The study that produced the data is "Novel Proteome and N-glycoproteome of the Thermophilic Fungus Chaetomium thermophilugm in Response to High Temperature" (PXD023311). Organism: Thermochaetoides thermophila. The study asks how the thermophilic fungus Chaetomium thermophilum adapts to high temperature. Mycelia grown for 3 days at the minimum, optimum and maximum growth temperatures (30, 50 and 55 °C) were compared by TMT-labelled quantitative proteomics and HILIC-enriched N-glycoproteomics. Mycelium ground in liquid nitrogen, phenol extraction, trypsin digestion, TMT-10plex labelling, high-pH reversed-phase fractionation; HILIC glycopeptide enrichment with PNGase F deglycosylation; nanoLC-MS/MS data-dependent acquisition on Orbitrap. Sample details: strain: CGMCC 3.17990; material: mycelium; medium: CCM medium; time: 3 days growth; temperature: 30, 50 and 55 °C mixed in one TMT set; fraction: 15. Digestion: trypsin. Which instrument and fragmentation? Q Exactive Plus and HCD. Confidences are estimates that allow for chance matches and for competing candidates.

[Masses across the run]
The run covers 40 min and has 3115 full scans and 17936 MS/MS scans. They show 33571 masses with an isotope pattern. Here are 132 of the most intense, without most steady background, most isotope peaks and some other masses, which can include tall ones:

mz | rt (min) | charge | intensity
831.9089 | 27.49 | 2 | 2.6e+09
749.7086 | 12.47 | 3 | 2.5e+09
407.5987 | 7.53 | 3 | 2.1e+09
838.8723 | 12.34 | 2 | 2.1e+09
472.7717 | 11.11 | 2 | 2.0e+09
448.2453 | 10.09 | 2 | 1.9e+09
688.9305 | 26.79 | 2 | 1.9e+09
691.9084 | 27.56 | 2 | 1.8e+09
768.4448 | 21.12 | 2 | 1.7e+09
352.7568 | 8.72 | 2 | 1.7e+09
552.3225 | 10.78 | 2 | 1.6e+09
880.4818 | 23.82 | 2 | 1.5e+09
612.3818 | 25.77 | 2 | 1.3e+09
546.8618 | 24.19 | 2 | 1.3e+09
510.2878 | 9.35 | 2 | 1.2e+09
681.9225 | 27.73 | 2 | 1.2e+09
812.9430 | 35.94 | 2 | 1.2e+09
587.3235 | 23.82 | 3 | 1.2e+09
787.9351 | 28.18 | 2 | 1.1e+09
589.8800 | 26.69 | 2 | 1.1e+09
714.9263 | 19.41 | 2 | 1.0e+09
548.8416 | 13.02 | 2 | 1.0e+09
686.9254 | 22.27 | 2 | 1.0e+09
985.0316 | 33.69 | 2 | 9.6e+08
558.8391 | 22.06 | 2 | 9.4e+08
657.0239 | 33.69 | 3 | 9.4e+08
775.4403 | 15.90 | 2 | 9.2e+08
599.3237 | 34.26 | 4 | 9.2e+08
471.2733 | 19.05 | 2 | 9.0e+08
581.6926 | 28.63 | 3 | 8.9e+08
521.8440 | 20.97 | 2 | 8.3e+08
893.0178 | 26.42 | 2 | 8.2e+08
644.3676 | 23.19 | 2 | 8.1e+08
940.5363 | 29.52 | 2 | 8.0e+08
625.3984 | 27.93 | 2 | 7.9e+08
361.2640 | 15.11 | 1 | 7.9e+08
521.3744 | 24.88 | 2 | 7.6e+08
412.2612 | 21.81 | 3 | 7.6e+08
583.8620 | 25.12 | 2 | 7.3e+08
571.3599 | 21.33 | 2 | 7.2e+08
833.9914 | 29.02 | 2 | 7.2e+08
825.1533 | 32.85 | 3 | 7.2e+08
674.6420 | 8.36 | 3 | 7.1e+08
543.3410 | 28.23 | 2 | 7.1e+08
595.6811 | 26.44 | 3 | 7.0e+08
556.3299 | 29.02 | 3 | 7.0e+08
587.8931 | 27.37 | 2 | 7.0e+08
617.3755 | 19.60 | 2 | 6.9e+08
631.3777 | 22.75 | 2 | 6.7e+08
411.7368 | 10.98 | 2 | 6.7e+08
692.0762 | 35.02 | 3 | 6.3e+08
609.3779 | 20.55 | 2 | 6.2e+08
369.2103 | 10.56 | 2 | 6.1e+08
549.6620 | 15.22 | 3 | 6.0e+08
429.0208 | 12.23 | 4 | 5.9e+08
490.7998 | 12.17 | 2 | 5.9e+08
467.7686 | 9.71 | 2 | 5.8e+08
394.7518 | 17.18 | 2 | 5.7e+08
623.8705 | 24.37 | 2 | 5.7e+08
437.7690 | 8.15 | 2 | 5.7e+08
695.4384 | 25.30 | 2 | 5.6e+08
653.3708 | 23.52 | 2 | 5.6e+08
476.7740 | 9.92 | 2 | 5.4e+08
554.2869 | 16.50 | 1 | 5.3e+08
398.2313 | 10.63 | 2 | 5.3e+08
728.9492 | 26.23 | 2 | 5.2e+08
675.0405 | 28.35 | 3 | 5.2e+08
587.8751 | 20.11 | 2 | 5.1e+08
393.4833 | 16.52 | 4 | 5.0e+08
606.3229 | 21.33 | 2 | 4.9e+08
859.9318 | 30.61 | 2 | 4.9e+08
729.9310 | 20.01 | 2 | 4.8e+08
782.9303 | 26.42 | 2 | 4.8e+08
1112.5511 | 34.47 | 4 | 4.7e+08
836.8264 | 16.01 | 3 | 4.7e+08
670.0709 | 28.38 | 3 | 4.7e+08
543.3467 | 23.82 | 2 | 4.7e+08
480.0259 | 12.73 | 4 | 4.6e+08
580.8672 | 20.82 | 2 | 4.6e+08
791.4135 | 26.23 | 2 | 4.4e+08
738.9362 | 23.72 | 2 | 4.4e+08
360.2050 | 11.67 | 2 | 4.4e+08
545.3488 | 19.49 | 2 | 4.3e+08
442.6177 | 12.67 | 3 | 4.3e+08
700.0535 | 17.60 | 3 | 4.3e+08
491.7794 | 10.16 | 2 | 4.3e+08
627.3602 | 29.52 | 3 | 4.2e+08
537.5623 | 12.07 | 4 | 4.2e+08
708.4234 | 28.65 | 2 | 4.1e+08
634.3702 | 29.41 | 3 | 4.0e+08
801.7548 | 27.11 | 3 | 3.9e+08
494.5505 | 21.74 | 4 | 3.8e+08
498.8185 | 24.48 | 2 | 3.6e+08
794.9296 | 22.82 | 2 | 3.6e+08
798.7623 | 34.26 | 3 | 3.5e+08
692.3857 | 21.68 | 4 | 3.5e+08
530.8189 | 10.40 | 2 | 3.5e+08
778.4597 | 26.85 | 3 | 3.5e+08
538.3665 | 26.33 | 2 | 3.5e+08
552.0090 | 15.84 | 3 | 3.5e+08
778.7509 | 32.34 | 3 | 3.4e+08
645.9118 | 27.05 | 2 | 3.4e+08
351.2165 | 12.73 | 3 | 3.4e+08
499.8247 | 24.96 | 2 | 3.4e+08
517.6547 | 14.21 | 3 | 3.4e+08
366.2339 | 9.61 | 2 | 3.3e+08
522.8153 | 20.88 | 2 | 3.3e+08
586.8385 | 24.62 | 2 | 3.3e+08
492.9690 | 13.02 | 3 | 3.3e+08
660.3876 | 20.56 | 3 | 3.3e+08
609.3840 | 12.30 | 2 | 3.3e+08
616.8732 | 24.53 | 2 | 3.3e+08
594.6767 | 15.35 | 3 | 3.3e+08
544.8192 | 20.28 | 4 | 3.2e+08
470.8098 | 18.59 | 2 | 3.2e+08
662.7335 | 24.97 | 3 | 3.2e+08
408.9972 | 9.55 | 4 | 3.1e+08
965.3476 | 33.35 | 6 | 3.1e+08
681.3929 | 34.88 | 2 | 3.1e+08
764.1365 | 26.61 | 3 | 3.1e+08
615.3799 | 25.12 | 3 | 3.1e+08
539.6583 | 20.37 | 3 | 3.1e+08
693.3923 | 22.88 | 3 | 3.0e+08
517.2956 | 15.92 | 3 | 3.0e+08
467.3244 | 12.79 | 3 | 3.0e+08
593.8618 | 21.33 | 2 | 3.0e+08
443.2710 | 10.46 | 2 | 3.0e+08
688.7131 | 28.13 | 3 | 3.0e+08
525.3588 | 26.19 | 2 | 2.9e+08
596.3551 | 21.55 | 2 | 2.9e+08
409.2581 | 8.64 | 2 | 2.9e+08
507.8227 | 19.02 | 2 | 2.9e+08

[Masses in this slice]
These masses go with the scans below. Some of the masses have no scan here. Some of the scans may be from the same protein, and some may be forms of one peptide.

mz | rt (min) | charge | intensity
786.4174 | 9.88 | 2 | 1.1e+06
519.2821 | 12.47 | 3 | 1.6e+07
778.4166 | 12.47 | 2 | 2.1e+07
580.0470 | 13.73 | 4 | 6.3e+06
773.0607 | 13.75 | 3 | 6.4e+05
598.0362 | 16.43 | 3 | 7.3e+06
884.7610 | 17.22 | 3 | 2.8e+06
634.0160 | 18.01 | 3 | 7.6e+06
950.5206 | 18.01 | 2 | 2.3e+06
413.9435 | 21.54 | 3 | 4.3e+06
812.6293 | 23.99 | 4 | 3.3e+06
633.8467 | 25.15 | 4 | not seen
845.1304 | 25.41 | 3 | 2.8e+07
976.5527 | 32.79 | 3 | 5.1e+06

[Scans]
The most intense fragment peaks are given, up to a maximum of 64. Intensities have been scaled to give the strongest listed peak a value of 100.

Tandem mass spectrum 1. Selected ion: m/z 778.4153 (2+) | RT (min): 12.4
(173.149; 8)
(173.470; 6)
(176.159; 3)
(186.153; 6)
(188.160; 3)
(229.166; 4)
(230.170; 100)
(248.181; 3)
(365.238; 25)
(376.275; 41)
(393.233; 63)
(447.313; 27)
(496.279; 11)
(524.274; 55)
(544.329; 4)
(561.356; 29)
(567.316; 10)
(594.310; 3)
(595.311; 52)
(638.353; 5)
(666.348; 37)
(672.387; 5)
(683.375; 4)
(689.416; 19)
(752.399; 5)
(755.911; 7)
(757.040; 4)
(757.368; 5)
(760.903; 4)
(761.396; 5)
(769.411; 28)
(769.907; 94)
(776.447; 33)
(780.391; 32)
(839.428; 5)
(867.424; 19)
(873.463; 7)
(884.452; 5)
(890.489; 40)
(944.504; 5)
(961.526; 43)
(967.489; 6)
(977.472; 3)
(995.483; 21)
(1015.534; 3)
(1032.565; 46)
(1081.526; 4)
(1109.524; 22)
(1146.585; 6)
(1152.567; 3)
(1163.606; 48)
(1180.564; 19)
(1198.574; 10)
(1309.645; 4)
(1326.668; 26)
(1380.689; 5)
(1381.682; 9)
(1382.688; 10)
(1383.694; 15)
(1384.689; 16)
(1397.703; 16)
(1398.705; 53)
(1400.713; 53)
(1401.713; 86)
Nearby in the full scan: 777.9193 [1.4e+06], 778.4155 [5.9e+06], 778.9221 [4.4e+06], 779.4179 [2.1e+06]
First choice: (tmt)-YMAANSQNAK(tmt) (99%)
Protein: S-methyl-5'-thioadenosine phosphorylase (CTHT_0044080, G0S904, Chaetomium thermophilum)
Labelled peaks:
376.275  y(1)
447.313  y(2)
561.356  y(3)
689.416  y(4)
776.447  y(5)
890.489  y(6)
961.526  y(7)
1032.565  y(8)
1163.606  y(9)
393.233  b(1)
524.274  b(2)
595.311  b(3)
666.348  b(4)
780.391  b(5)
867.424  b(6)
995.483  b(7)
1109.524  b(8)
1180.564  b(9)
544.329  y(3)-NH3
672.387  y(4)-NH3
873.463  y(6)-NH3
944.504  y(7)-NH3
1015.534  y(8)-NH3
1146.585  y(9)-NH3
977.472  b(7)-H2O
365.238  a(1)
496.279  a(2)
567.316  a(3)
638.353  a(4)
752.399  a(5)
839.428  a(6)
967.489  a(7)
1081.526  a(8)
1152.567  a(9)
769.411  p-H2O^2+
769.907  p-NH3^2+
230.170  whole tag

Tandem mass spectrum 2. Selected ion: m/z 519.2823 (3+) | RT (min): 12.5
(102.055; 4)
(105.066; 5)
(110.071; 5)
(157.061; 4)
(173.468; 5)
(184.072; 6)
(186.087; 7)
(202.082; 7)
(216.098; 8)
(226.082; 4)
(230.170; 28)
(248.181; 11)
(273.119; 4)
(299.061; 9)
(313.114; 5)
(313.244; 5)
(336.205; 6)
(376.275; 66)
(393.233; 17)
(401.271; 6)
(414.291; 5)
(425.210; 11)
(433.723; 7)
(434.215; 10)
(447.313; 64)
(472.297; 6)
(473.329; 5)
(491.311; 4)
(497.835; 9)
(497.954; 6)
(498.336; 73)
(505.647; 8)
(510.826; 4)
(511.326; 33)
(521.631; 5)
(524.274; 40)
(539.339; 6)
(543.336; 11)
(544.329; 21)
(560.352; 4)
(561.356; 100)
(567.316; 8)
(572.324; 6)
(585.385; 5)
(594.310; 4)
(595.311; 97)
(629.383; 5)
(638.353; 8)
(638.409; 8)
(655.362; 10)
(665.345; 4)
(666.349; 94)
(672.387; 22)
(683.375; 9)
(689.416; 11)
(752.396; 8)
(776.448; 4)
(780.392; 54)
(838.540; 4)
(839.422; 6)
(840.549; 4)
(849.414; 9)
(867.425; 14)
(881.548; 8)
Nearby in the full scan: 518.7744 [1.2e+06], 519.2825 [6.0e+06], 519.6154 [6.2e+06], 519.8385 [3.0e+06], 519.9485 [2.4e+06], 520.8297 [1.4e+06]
The same neutral mass as scan 1, in a different charge state and at about the same time. The peaks in common include scan 1's b(4), b(5), b(6), y(1), y(2), y(3), y(4) and y(5).
First choice: (tmt)-YMAANSQNAK(tmt) (99%)
Protein: S-methyl-5'-thioadenosine phosphorylase (CTHT_0044080, G0S904, Chaetomium thermophilum)
Labelled peaks:
376.275  y(1)
447.313  y(2)
561.356  y(3)
689.416  y(4)
776.448  y(5)
393.233  b(1)
524.274  b(2)
595.311  b(3)
666.349  b(4)
780.392  b(5)
867.425  b(6)
544.329  y(3)-NH3
672.387  y(4)-NH3
849.414  b(6)-H2O
567.316  a(3)
638.353  a(4)
752.396  a(5)
184.072  internal NS-H2O
186.087  internal AN
202.082  internal NS
216.098  internal SQ
273.119  internal ANS
230.170  whole tag

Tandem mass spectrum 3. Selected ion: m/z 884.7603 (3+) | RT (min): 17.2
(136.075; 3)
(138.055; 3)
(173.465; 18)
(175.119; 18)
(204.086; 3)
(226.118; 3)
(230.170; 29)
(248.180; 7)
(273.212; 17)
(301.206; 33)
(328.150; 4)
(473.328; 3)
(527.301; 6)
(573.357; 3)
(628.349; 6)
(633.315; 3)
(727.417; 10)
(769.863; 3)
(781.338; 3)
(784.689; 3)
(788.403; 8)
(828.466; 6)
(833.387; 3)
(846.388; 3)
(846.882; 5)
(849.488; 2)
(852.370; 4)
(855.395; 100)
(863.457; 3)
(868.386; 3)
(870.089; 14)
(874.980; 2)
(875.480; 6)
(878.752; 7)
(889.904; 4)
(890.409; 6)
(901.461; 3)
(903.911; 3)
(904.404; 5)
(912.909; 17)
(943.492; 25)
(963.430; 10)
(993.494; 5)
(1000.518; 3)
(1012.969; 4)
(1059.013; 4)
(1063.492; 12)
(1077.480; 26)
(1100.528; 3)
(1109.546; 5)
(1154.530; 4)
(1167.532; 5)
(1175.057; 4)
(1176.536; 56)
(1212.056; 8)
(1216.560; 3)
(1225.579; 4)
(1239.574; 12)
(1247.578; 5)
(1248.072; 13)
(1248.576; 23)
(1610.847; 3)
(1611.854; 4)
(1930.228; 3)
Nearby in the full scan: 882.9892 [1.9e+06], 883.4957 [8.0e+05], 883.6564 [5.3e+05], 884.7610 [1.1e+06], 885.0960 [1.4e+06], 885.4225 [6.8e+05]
First choice: no peptide assigned

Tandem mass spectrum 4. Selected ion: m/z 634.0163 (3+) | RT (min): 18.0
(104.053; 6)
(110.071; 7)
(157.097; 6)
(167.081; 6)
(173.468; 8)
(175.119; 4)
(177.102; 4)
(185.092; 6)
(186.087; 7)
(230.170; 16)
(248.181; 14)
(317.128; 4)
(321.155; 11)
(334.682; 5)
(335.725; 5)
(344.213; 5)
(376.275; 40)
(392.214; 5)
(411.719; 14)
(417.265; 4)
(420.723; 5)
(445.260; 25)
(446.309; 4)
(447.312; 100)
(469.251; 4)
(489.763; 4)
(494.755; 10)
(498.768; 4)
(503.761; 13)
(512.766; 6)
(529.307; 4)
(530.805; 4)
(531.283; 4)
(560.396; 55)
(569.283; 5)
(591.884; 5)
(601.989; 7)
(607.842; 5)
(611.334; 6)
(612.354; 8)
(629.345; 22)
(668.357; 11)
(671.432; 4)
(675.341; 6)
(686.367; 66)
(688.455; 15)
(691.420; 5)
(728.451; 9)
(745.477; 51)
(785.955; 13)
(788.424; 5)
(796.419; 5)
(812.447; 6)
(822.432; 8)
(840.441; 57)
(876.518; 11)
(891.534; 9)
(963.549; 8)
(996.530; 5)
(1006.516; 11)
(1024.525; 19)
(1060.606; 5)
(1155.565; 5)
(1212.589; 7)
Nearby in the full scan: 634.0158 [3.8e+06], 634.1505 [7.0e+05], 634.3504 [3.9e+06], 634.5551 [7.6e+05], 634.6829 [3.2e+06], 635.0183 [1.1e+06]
First choice: (tmt)-NTPSGPGPSMGQLAK(tmt) (99%)
Protein: ENTH domain-containing protein (CTHT_0055380, G0SBZ9, Chaetomium thermophilum)
Labelled peaks:
376.275  y(1)
447.312  y(2)
560.396  y(3)
688.455  y(4)
745.477  y(5)
876.518  y(6)
963.549  y(7)
1060.606  y(8)
530.805  y(8)^2+
607.842  y(10)^2+
344.213  b(1)
445.260  b(2)
629.345  b(4)
686.367  b(5)
840.441  b(7)
1024.525  b(9)
1155.565  b(10)
1212.589  b(11)
671.432  y(4)-NH3
728.451  y(5)-NH3
611.334  b(4)-H2O
668.357  b(5)-H2O
822.432  b(7)-H2O
1006.516  b(9)-H2O
417.265  a(2)
812.447  a(7)
996.530  a(9)
157.097  internal PS-CO
167.081  internal PS-H2O
185.092  internal PS
186.087  internal GQ
317.128  internal MGQ
104.053  imm M
230.170  whole tag

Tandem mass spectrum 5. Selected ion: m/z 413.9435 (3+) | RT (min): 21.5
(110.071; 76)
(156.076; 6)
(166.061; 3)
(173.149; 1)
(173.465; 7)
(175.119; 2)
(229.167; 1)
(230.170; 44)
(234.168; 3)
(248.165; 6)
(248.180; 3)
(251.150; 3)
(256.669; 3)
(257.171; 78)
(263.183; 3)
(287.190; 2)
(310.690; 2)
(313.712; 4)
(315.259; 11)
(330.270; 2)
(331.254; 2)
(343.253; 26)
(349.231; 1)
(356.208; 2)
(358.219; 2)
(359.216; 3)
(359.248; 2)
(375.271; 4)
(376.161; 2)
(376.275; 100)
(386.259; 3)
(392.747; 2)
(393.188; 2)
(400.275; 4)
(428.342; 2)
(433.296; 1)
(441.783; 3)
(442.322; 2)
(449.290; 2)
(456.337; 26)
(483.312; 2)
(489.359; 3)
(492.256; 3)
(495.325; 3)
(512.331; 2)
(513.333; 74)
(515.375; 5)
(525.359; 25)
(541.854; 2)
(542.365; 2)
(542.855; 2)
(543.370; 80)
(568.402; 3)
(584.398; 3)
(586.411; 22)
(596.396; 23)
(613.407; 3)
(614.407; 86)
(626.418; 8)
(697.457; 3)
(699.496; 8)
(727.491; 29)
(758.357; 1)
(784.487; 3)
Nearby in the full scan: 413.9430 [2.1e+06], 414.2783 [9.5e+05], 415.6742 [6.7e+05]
First choice: (tmt)-ILSALHK(tmt) (90%); or (tmt)-LLSALHK(tmt) (10%)
Protein: Thiamine biosynthetic bifunctional enzyme-like protein (CTHT_0024040, G0S545, Chaetomium thermophilum)
Labelled peaks (best match):
376.275  y(1)
513.333  y(2)
257.171  y(2)^2+
626.418  y(3)
313.712  y(3)^2+
697.457  y(4)
349.231  y(4)^2+
784.487  y(5)
392.747  y(5)^2+
449.290  y(6)^2+
343.253  b(1)
456.337  b(2)
543.370  b(3)
614.407  b(4)
727.491  b(5)
359.248  y(1)-NH3
495.325  y(2)-H2O
525.359  b(3)-H2O
596.396  b(4)-H2O
315.259  a(1)
428.342  a(2)
515.375  a(3)
586.411  a(4)
699.496  a(5)
251.150  internal LH
110.071  imm H
230.170  whole tag

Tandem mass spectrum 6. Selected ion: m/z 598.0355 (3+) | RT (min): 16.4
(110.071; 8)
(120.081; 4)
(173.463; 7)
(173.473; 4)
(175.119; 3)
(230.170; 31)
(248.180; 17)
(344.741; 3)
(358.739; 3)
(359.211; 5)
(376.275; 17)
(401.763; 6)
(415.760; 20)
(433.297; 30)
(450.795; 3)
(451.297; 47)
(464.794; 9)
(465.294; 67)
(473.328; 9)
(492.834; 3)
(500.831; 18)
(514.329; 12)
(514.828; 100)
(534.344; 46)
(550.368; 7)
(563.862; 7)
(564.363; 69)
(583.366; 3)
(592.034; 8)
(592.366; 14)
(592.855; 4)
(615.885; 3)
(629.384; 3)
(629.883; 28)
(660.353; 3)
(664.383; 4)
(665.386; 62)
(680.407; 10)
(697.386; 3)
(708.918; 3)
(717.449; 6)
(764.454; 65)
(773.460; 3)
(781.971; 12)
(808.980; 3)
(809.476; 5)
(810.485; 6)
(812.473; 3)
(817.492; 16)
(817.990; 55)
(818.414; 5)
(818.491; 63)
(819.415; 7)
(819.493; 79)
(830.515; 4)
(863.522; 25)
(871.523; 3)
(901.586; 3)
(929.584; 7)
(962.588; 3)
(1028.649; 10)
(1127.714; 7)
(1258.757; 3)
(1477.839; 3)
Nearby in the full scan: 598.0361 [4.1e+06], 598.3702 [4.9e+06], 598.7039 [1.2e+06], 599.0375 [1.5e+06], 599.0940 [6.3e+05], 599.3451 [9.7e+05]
First choice: (tmt)-EK(tmt)NVVVMTGK(tmt) (99%)
Protein: Thiamine biosynthetic bifunctional enzyme-like protein (CTHT_0024040, G0S545, Chaetomium thermophilum)
Labelled peaks:
376.275  y(1)
433.297  y(2)
534.344  y(3)
665.386  y(4)
764.454  y(5)
863.522  y(6)
962.588  y(7)
717.449  y(9)^2+
359.211  b(1)
358.739  b(2)^2+
830.515  b(3)
415.760  b(3)^2+
929.584  b(4)
465.294  b(4)^2+
1028.649  b(5)
514.828  b(5)^2+
1127.714  b(6)
564.363  b(6)^2+
1258.757  b(7)
629.883  b(7)^2+
680.407  b(8)^2+
708.918  b(9)^2+
901.586  a(4)
592.034  p-H2O^3+
592.366  p-NH3^3+
230.170  whole tag

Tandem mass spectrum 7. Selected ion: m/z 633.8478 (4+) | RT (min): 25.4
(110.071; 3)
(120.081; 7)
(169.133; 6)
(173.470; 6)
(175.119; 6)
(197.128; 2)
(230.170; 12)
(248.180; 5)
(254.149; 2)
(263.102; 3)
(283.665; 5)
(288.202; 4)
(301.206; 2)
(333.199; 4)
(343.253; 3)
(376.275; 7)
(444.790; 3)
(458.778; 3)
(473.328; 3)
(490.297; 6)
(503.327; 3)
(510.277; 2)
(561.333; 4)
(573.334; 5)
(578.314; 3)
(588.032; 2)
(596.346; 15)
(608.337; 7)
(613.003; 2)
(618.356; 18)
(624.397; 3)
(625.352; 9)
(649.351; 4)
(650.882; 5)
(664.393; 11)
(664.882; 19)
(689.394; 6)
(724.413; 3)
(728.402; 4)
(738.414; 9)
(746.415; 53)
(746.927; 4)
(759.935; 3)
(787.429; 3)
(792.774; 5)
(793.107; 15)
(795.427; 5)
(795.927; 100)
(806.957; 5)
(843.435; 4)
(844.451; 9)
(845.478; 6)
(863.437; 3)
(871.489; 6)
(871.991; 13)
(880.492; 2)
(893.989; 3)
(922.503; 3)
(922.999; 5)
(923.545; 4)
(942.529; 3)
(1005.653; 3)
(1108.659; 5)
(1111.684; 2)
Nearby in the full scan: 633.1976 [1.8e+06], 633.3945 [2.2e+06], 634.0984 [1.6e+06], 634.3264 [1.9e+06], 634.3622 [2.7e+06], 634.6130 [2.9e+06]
First choice: (tmt)-AYNAVDRPVIFDPVGAGATTIR (99%)
Protein: Thiamine biosynthetic bifunctional enzyme-like protein (CTHT_0024040, G0S545, Chaetomium thermophilum)
Labelled peaks:
175.119  y(1)
288.202  y(2)
490.297  y(4)
561.333  y(5)
618.356  y(6)
689.394  y(7)
746.415  y(8)
845.478  y(9)
942.529  y(10)
301.206  b(1)
578.314  b(3)
649.351  b(4)
863.437  b(6)
510.277  b(7)^2+
608.337  b(9)^2+
664.882  b(10)^2+
738.414  b(11)^2+
795.927  b(12)^2+
844.451  b(13)^2+
893.989  b(14)^2+
922.503  b(15)^2+
728.402  y(8)-H2O
169.133  internal PV-CO
197.128  internal PV
254.149  internal PVG
263.102  internal FD
120.081  imm F
230.170  whole tag
922.999  b(15)^2+ iso1

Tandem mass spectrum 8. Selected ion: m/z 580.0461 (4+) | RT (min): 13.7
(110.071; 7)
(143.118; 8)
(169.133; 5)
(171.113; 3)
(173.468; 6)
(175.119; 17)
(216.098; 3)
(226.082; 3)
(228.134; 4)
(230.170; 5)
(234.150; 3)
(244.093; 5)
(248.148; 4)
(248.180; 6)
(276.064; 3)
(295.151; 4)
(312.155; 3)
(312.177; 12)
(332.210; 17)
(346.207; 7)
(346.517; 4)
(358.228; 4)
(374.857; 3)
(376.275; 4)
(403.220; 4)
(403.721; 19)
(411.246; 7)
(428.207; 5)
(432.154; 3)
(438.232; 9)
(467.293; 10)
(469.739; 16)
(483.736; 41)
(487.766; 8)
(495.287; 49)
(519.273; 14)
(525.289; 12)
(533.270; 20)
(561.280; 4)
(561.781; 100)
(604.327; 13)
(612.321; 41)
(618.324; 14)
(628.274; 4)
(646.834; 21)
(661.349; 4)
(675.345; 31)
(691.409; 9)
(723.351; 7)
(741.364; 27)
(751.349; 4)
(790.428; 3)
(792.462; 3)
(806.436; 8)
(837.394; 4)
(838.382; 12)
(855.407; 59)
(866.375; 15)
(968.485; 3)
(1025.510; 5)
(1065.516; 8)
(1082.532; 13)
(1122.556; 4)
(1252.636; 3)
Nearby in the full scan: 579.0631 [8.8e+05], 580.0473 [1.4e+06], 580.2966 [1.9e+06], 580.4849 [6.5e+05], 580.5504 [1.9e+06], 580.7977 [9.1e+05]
First choice: (tmt)-AGHPVDC(cam)VGIGGINESNVHR (99%)
Protein: Thiamine biosynthetic bifunctional enzyme-like protein (CTHT_0024040, G0S545, Chaetomium thermophilum)
Labelled peaks:
175.119  y(1)
312.177  y(2)
411.246  y(3)
525.289  y(4)
612.321  y(5)
741.364  y(6)
855.407  y(7)
428.207  y(7)^2+
968.485  y(8)
1025.510  y(9)
1082.532  y(10)
1252.636  y(12)
358.228  b(2)
495.287  b(3)
248.148  b(3)^2+
691.409  b(5)
346.207  b(5)^2+
806.436  b(6)
403.721  b(6)^2+
483.736  b(7)^2+
533.270  b(8)^2+
1122.556  b(9)
561.781  b(9)^2+
618.324  b(10)^2+
646.834  b(11)^2+
675.345  b(12)^2+
295.151  y(2)-NH3
723.351  y(6)-H2O
837.394  y(7)-H2O
838.382  y(7)-NH3
467.293  a(3)
143.118  internal GI-CO
171.113  internal GI
216.098  internal NE-CO
226.082  internal NE-H2O
228.134  internal IN
244.093  internal NE
276.064  internal DC(cam)
312.155  internal PVD
432.154  internal DC(cam)VG
628.274  internal PVDC(cam)VG
110.071  imm H
230.170  whole tag

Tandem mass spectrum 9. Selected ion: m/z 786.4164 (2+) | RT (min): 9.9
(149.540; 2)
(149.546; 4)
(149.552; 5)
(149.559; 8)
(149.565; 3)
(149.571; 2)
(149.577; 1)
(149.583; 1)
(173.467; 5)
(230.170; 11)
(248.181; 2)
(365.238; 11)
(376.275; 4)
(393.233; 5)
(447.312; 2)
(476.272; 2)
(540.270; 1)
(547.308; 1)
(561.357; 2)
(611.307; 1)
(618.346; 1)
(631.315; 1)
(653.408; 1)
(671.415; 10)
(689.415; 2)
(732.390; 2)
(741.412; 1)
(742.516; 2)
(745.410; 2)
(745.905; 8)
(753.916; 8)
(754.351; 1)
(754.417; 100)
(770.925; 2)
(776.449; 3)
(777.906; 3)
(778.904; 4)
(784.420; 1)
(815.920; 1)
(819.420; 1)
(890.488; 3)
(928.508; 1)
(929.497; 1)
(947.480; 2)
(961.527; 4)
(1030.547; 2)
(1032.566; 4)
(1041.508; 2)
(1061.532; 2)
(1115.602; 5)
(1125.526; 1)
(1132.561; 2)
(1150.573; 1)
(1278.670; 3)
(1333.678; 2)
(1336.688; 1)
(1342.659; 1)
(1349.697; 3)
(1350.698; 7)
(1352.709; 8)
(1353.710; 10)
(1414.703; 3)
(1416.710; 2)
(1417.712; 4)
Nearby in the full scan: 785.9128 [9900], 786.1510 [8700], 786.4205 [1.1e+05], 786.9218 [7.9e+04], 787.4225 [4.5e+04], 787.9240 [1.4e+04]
Against scan 2, this peptide measures about 15.99 Da heavier. The peaks in common include scan 2's b(1), y(1), y(2), y(3), y(4) and y(5). Moved by the same mass: scan 2's b(2) to 540.270, b(3) to 611.307.
First choice: (tmt)-YM(ox)AANSQNAK(tmt) (99%)
Protein: S-methyl-5'-thioadenosine phosphorylase (CTHT_0044080, G0S904, Chaetomium thermophilum)
Labelled peaks:
376.275  y(1)
447.312  y(2)
561.357  y(3)
689.415  y(4)
776.449  y(5)
890.488  y(6)
961.527  y(7)
1032.566  y(8)
393.233  b(1)
540.270  b(2)
611.307  b(3)
1125.526  b(8)
1115.602  y(9)-CH4SO
476.272  b(2)-CH4SO
547.308  b(3)-CH4SO
618.346  b(4)-CH4SO
732.390  b(5)-CH4SO
819.420  b(6)-CH4SO
947.480  b(7)-CH4SO
1132.561  b(9)-CH4SO
365.238  a(1)
754.417  p-CH4SO^2+
777.906  p-NH3^2+
230.170  whole tag

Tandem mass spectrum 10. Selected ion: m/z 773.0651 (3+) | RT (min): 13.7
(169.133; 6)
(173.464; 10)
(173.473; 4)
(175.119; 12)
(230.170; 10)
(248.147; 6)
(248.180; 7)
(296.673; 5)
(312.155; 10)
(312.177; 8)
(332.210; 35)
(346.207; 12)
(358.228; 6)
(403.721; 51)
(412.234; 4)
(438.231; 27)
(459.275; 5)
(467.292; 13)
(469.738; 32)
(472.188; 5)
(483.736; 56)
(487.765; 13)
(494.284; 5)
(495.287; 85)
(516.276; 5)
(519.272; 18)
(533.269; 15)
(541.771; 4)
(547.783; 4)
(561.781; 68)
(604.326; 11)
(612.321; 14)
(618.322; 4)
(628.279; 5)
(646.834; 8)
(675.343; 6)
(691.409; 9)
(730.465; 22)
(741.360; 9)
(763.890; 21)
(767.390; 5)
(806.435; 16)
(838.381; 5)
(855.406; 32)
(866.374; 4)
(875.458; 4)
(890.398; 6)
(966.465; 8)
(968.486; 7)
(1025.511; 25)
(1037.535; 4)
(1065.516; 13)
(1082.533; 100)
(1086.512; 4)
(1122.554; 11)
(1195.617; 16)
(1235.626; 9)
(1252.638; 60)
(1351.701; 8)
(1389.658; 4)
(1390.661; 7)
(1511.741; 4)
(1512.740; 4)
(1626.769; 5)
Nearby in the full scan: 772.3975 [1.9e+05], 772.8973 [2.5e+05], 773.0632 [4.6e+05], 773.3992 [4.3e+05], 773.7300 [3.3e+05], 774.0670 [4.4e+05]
Same neutral mass as scan 8, at another charge and at about the same time. The peaks in common include scan 8's y(2), y(5), y(6), y(7), y(8), y(9), y(10) and y(12).
First choice: (tmt)-AGHPVDC(cam)VGIGGINESNVHR (90%)
Protein: Thiamine biosynthetic bifunctional enzyme-like protein (CTHT_0024040, G0S545, Chaetomium thermophilum)
Labelled peaks:
175.119  y(1)
312.177  y(2)
612.321  y(5)
741.360  y(6)
855.406  y(7)
968.486  y(8)
1025.511  y(9)
1082.533  y(10)
541.771  y(10)^2+
1195.617  y(11)
1252.638  y(12)
1351.701  y(13)
1511.741  y(14)
1626.769  y(15)
358.228  b(2)
495.287  b(3)
248.147  b(3)^2+
296.673  b(4)^2+
691.409  b(5)
346.207  b(5)^2+
806.435  b(6)
403.721  b(6)^2+
966.465  b(7)
483.736  b(7)^2+
533.269  b(8)^2+
1122.554  b(9)
561.781  b(9)^2+
618.322  b(10)^2+
646.834  b(11)^2+
675.343  b(12)^2+
838.381  y(7)-NH3
467.292  a(3)
767.390  p-NH3^3+
312.155  internal PVD
472.188  internal PVDC(cam)
628.279  internal PVDC(cam)VG
230.170  whole tag
1512.740  y(14) iso1

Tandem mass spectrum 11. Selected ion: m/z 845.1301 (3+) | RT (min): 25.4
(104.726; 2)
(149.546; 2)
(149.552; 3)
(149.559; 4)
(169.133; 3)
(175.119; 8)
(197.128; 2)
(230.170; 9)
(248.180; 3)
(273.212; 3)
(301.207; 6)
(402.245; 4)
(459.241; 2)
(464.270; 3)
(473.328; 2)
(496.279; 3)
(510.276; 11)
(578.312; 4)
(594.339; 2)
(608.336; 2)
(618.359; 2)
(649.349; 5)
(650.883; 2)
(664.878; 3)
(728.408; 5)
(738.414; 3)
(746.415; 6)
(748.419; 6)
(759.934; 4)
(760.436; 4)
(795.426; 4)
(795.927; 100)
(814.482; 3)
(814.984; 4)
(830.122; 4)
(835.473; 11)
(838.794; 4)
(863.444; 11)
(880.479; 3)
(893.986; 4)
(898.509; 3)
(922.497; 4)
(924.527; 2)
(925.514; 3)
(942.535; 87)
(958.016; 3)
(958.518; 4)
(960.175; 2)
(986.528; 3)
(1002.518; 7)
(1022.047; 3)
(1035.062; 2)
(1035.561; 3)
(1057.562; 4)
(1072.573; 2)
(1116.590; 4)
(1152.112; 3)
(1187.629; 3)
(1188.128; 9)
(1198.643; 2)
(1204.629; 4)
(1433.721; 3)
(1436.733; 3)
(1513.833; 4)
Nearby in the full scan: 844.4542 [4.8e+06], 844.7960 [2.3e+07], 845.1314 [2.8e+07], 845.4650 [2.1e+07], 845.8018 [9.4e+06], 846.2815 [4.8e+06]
First choice: (tmt)-AYNAVDRPVIFDPVGAGATTIR isolated at M+1 (99%)
Protein: Thiamine biosynthetic bifunctional enzyme-like protein (CTHT_0024040, G0S545, Chaetomium thermophilum)
Labelled peaks:
175.119  y(1)
618.359  y(6)
746.415  y(8)
942.535  y(10)
1057.562  y(11)
1204.629  y(12)
1513.833  y(15)
835.473  y(16)^2+
1035.062  y(20)^2+
301.207  b(1)
464.270  b(2)
578.312  b(3)
649.349  b(4)
748.419  b(5)
863.444  b(6)
510.276  b(7)^2+
1116.590  b(8)
608.336  b(9)^2+
664.878  b(10)^2+
738.414  b(11)^2+
795.927  b(12)^2+
893.986  b(14)^2+
922.497  b(15)^2+
958.016  b(16)^2+
986.528  b(17)^2+
1022.047  b(18)^2+
1072.573  b(19)^2+
728.408  y(8)-H2O
924.527  y(10)-H2O
925.514  y(10)-NH3
1002.518  b(7)-NH3
1198.643  b(9)-NH3
273.212  a(1)
838.794  p-H2O^3+
169.133  internal PV-CO
197.128  internal PV
230.170  whole tag
958.518  b(16)^2+ iso1
1035.561  y(20)^2+ iso1

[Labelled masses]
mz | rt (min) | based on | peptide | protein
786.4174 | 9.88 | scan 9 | (tmt)-YM(ox)AANSQNAK(tmt) | S-methyl-5'-thioadenosine phosphorylase (G0S904)
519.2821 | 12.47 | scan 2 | (tmt)-YMAANSQNAK(tmt) | S-methyl-5'-thioadenosine phosphorylase (G0S904)
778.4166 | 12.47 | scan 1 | (tmt)-YMAANSQNAK(tmt) | S-methyl-5'-thioadenosine phosphorylase (G0S904)
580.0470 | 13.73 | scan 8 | (tmt)-AGHPVDC(cam)VGIGGINESNVHR | Thiamine biosynthetic bifunctional enzyme-like protein (G0S545)
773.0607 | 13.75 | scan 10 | (tmt)-AGHPVDC(cam)VGIGGINESNVHR | Thiamine biosynthetic bifunctional enzyme-like protein (G0S545)
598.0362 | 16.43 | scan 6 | (tmt)-EK(tmt)NVVVMTGK(tmt) | Thiamine biosynthetic bifunctional enzyme-like protein (G0S545)
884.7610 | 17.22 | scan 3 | not assigned | -
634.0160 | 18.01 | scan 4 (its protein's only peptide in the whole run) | (tmt)-NTPSGPGPSMGQLAK(tmt) | ENTH domain-containing protein (G0SBZ9) (rests on one peptide)
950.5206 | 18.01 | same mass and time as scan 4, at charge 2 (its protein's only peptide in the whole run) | (tmt)-NTPSGPGPSMGQLAK(tmt) | ENTH domain-containing protein (G0SBZ9) (rests on one peptide)
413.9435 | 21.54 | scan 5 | (tmt)-ILSALHK(tmt) | Thiamine biosynthetic bifunctional enzyme-like protein (G0S545)
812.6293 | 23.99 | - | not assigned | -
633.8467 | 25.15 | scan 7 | (tmt)-AYNAVDRPVIFDPVGAGATTIR | Thiamine biosynthetic bifunctional enzyme-like protein (G0S545)
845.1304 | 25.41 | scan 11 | (tmt)-AYNAVDRPVIFDPVGAGATTIR isolated at M+1 | Thiamine biosynthetic bifunctional enzyme-like protein (G0S545)
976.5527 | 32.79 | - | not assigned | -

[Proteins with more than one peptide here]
- Scans 5, 6, 7, 8, 10 and 11: 4 peptides of Thiamine biosynthetic bifunctional enzyme-like protein (CTHT_0024040, G0S545, Chaetomium thermophilum). These scans cover residues 178-204, 346-367 and 426-435 of its 546 residues.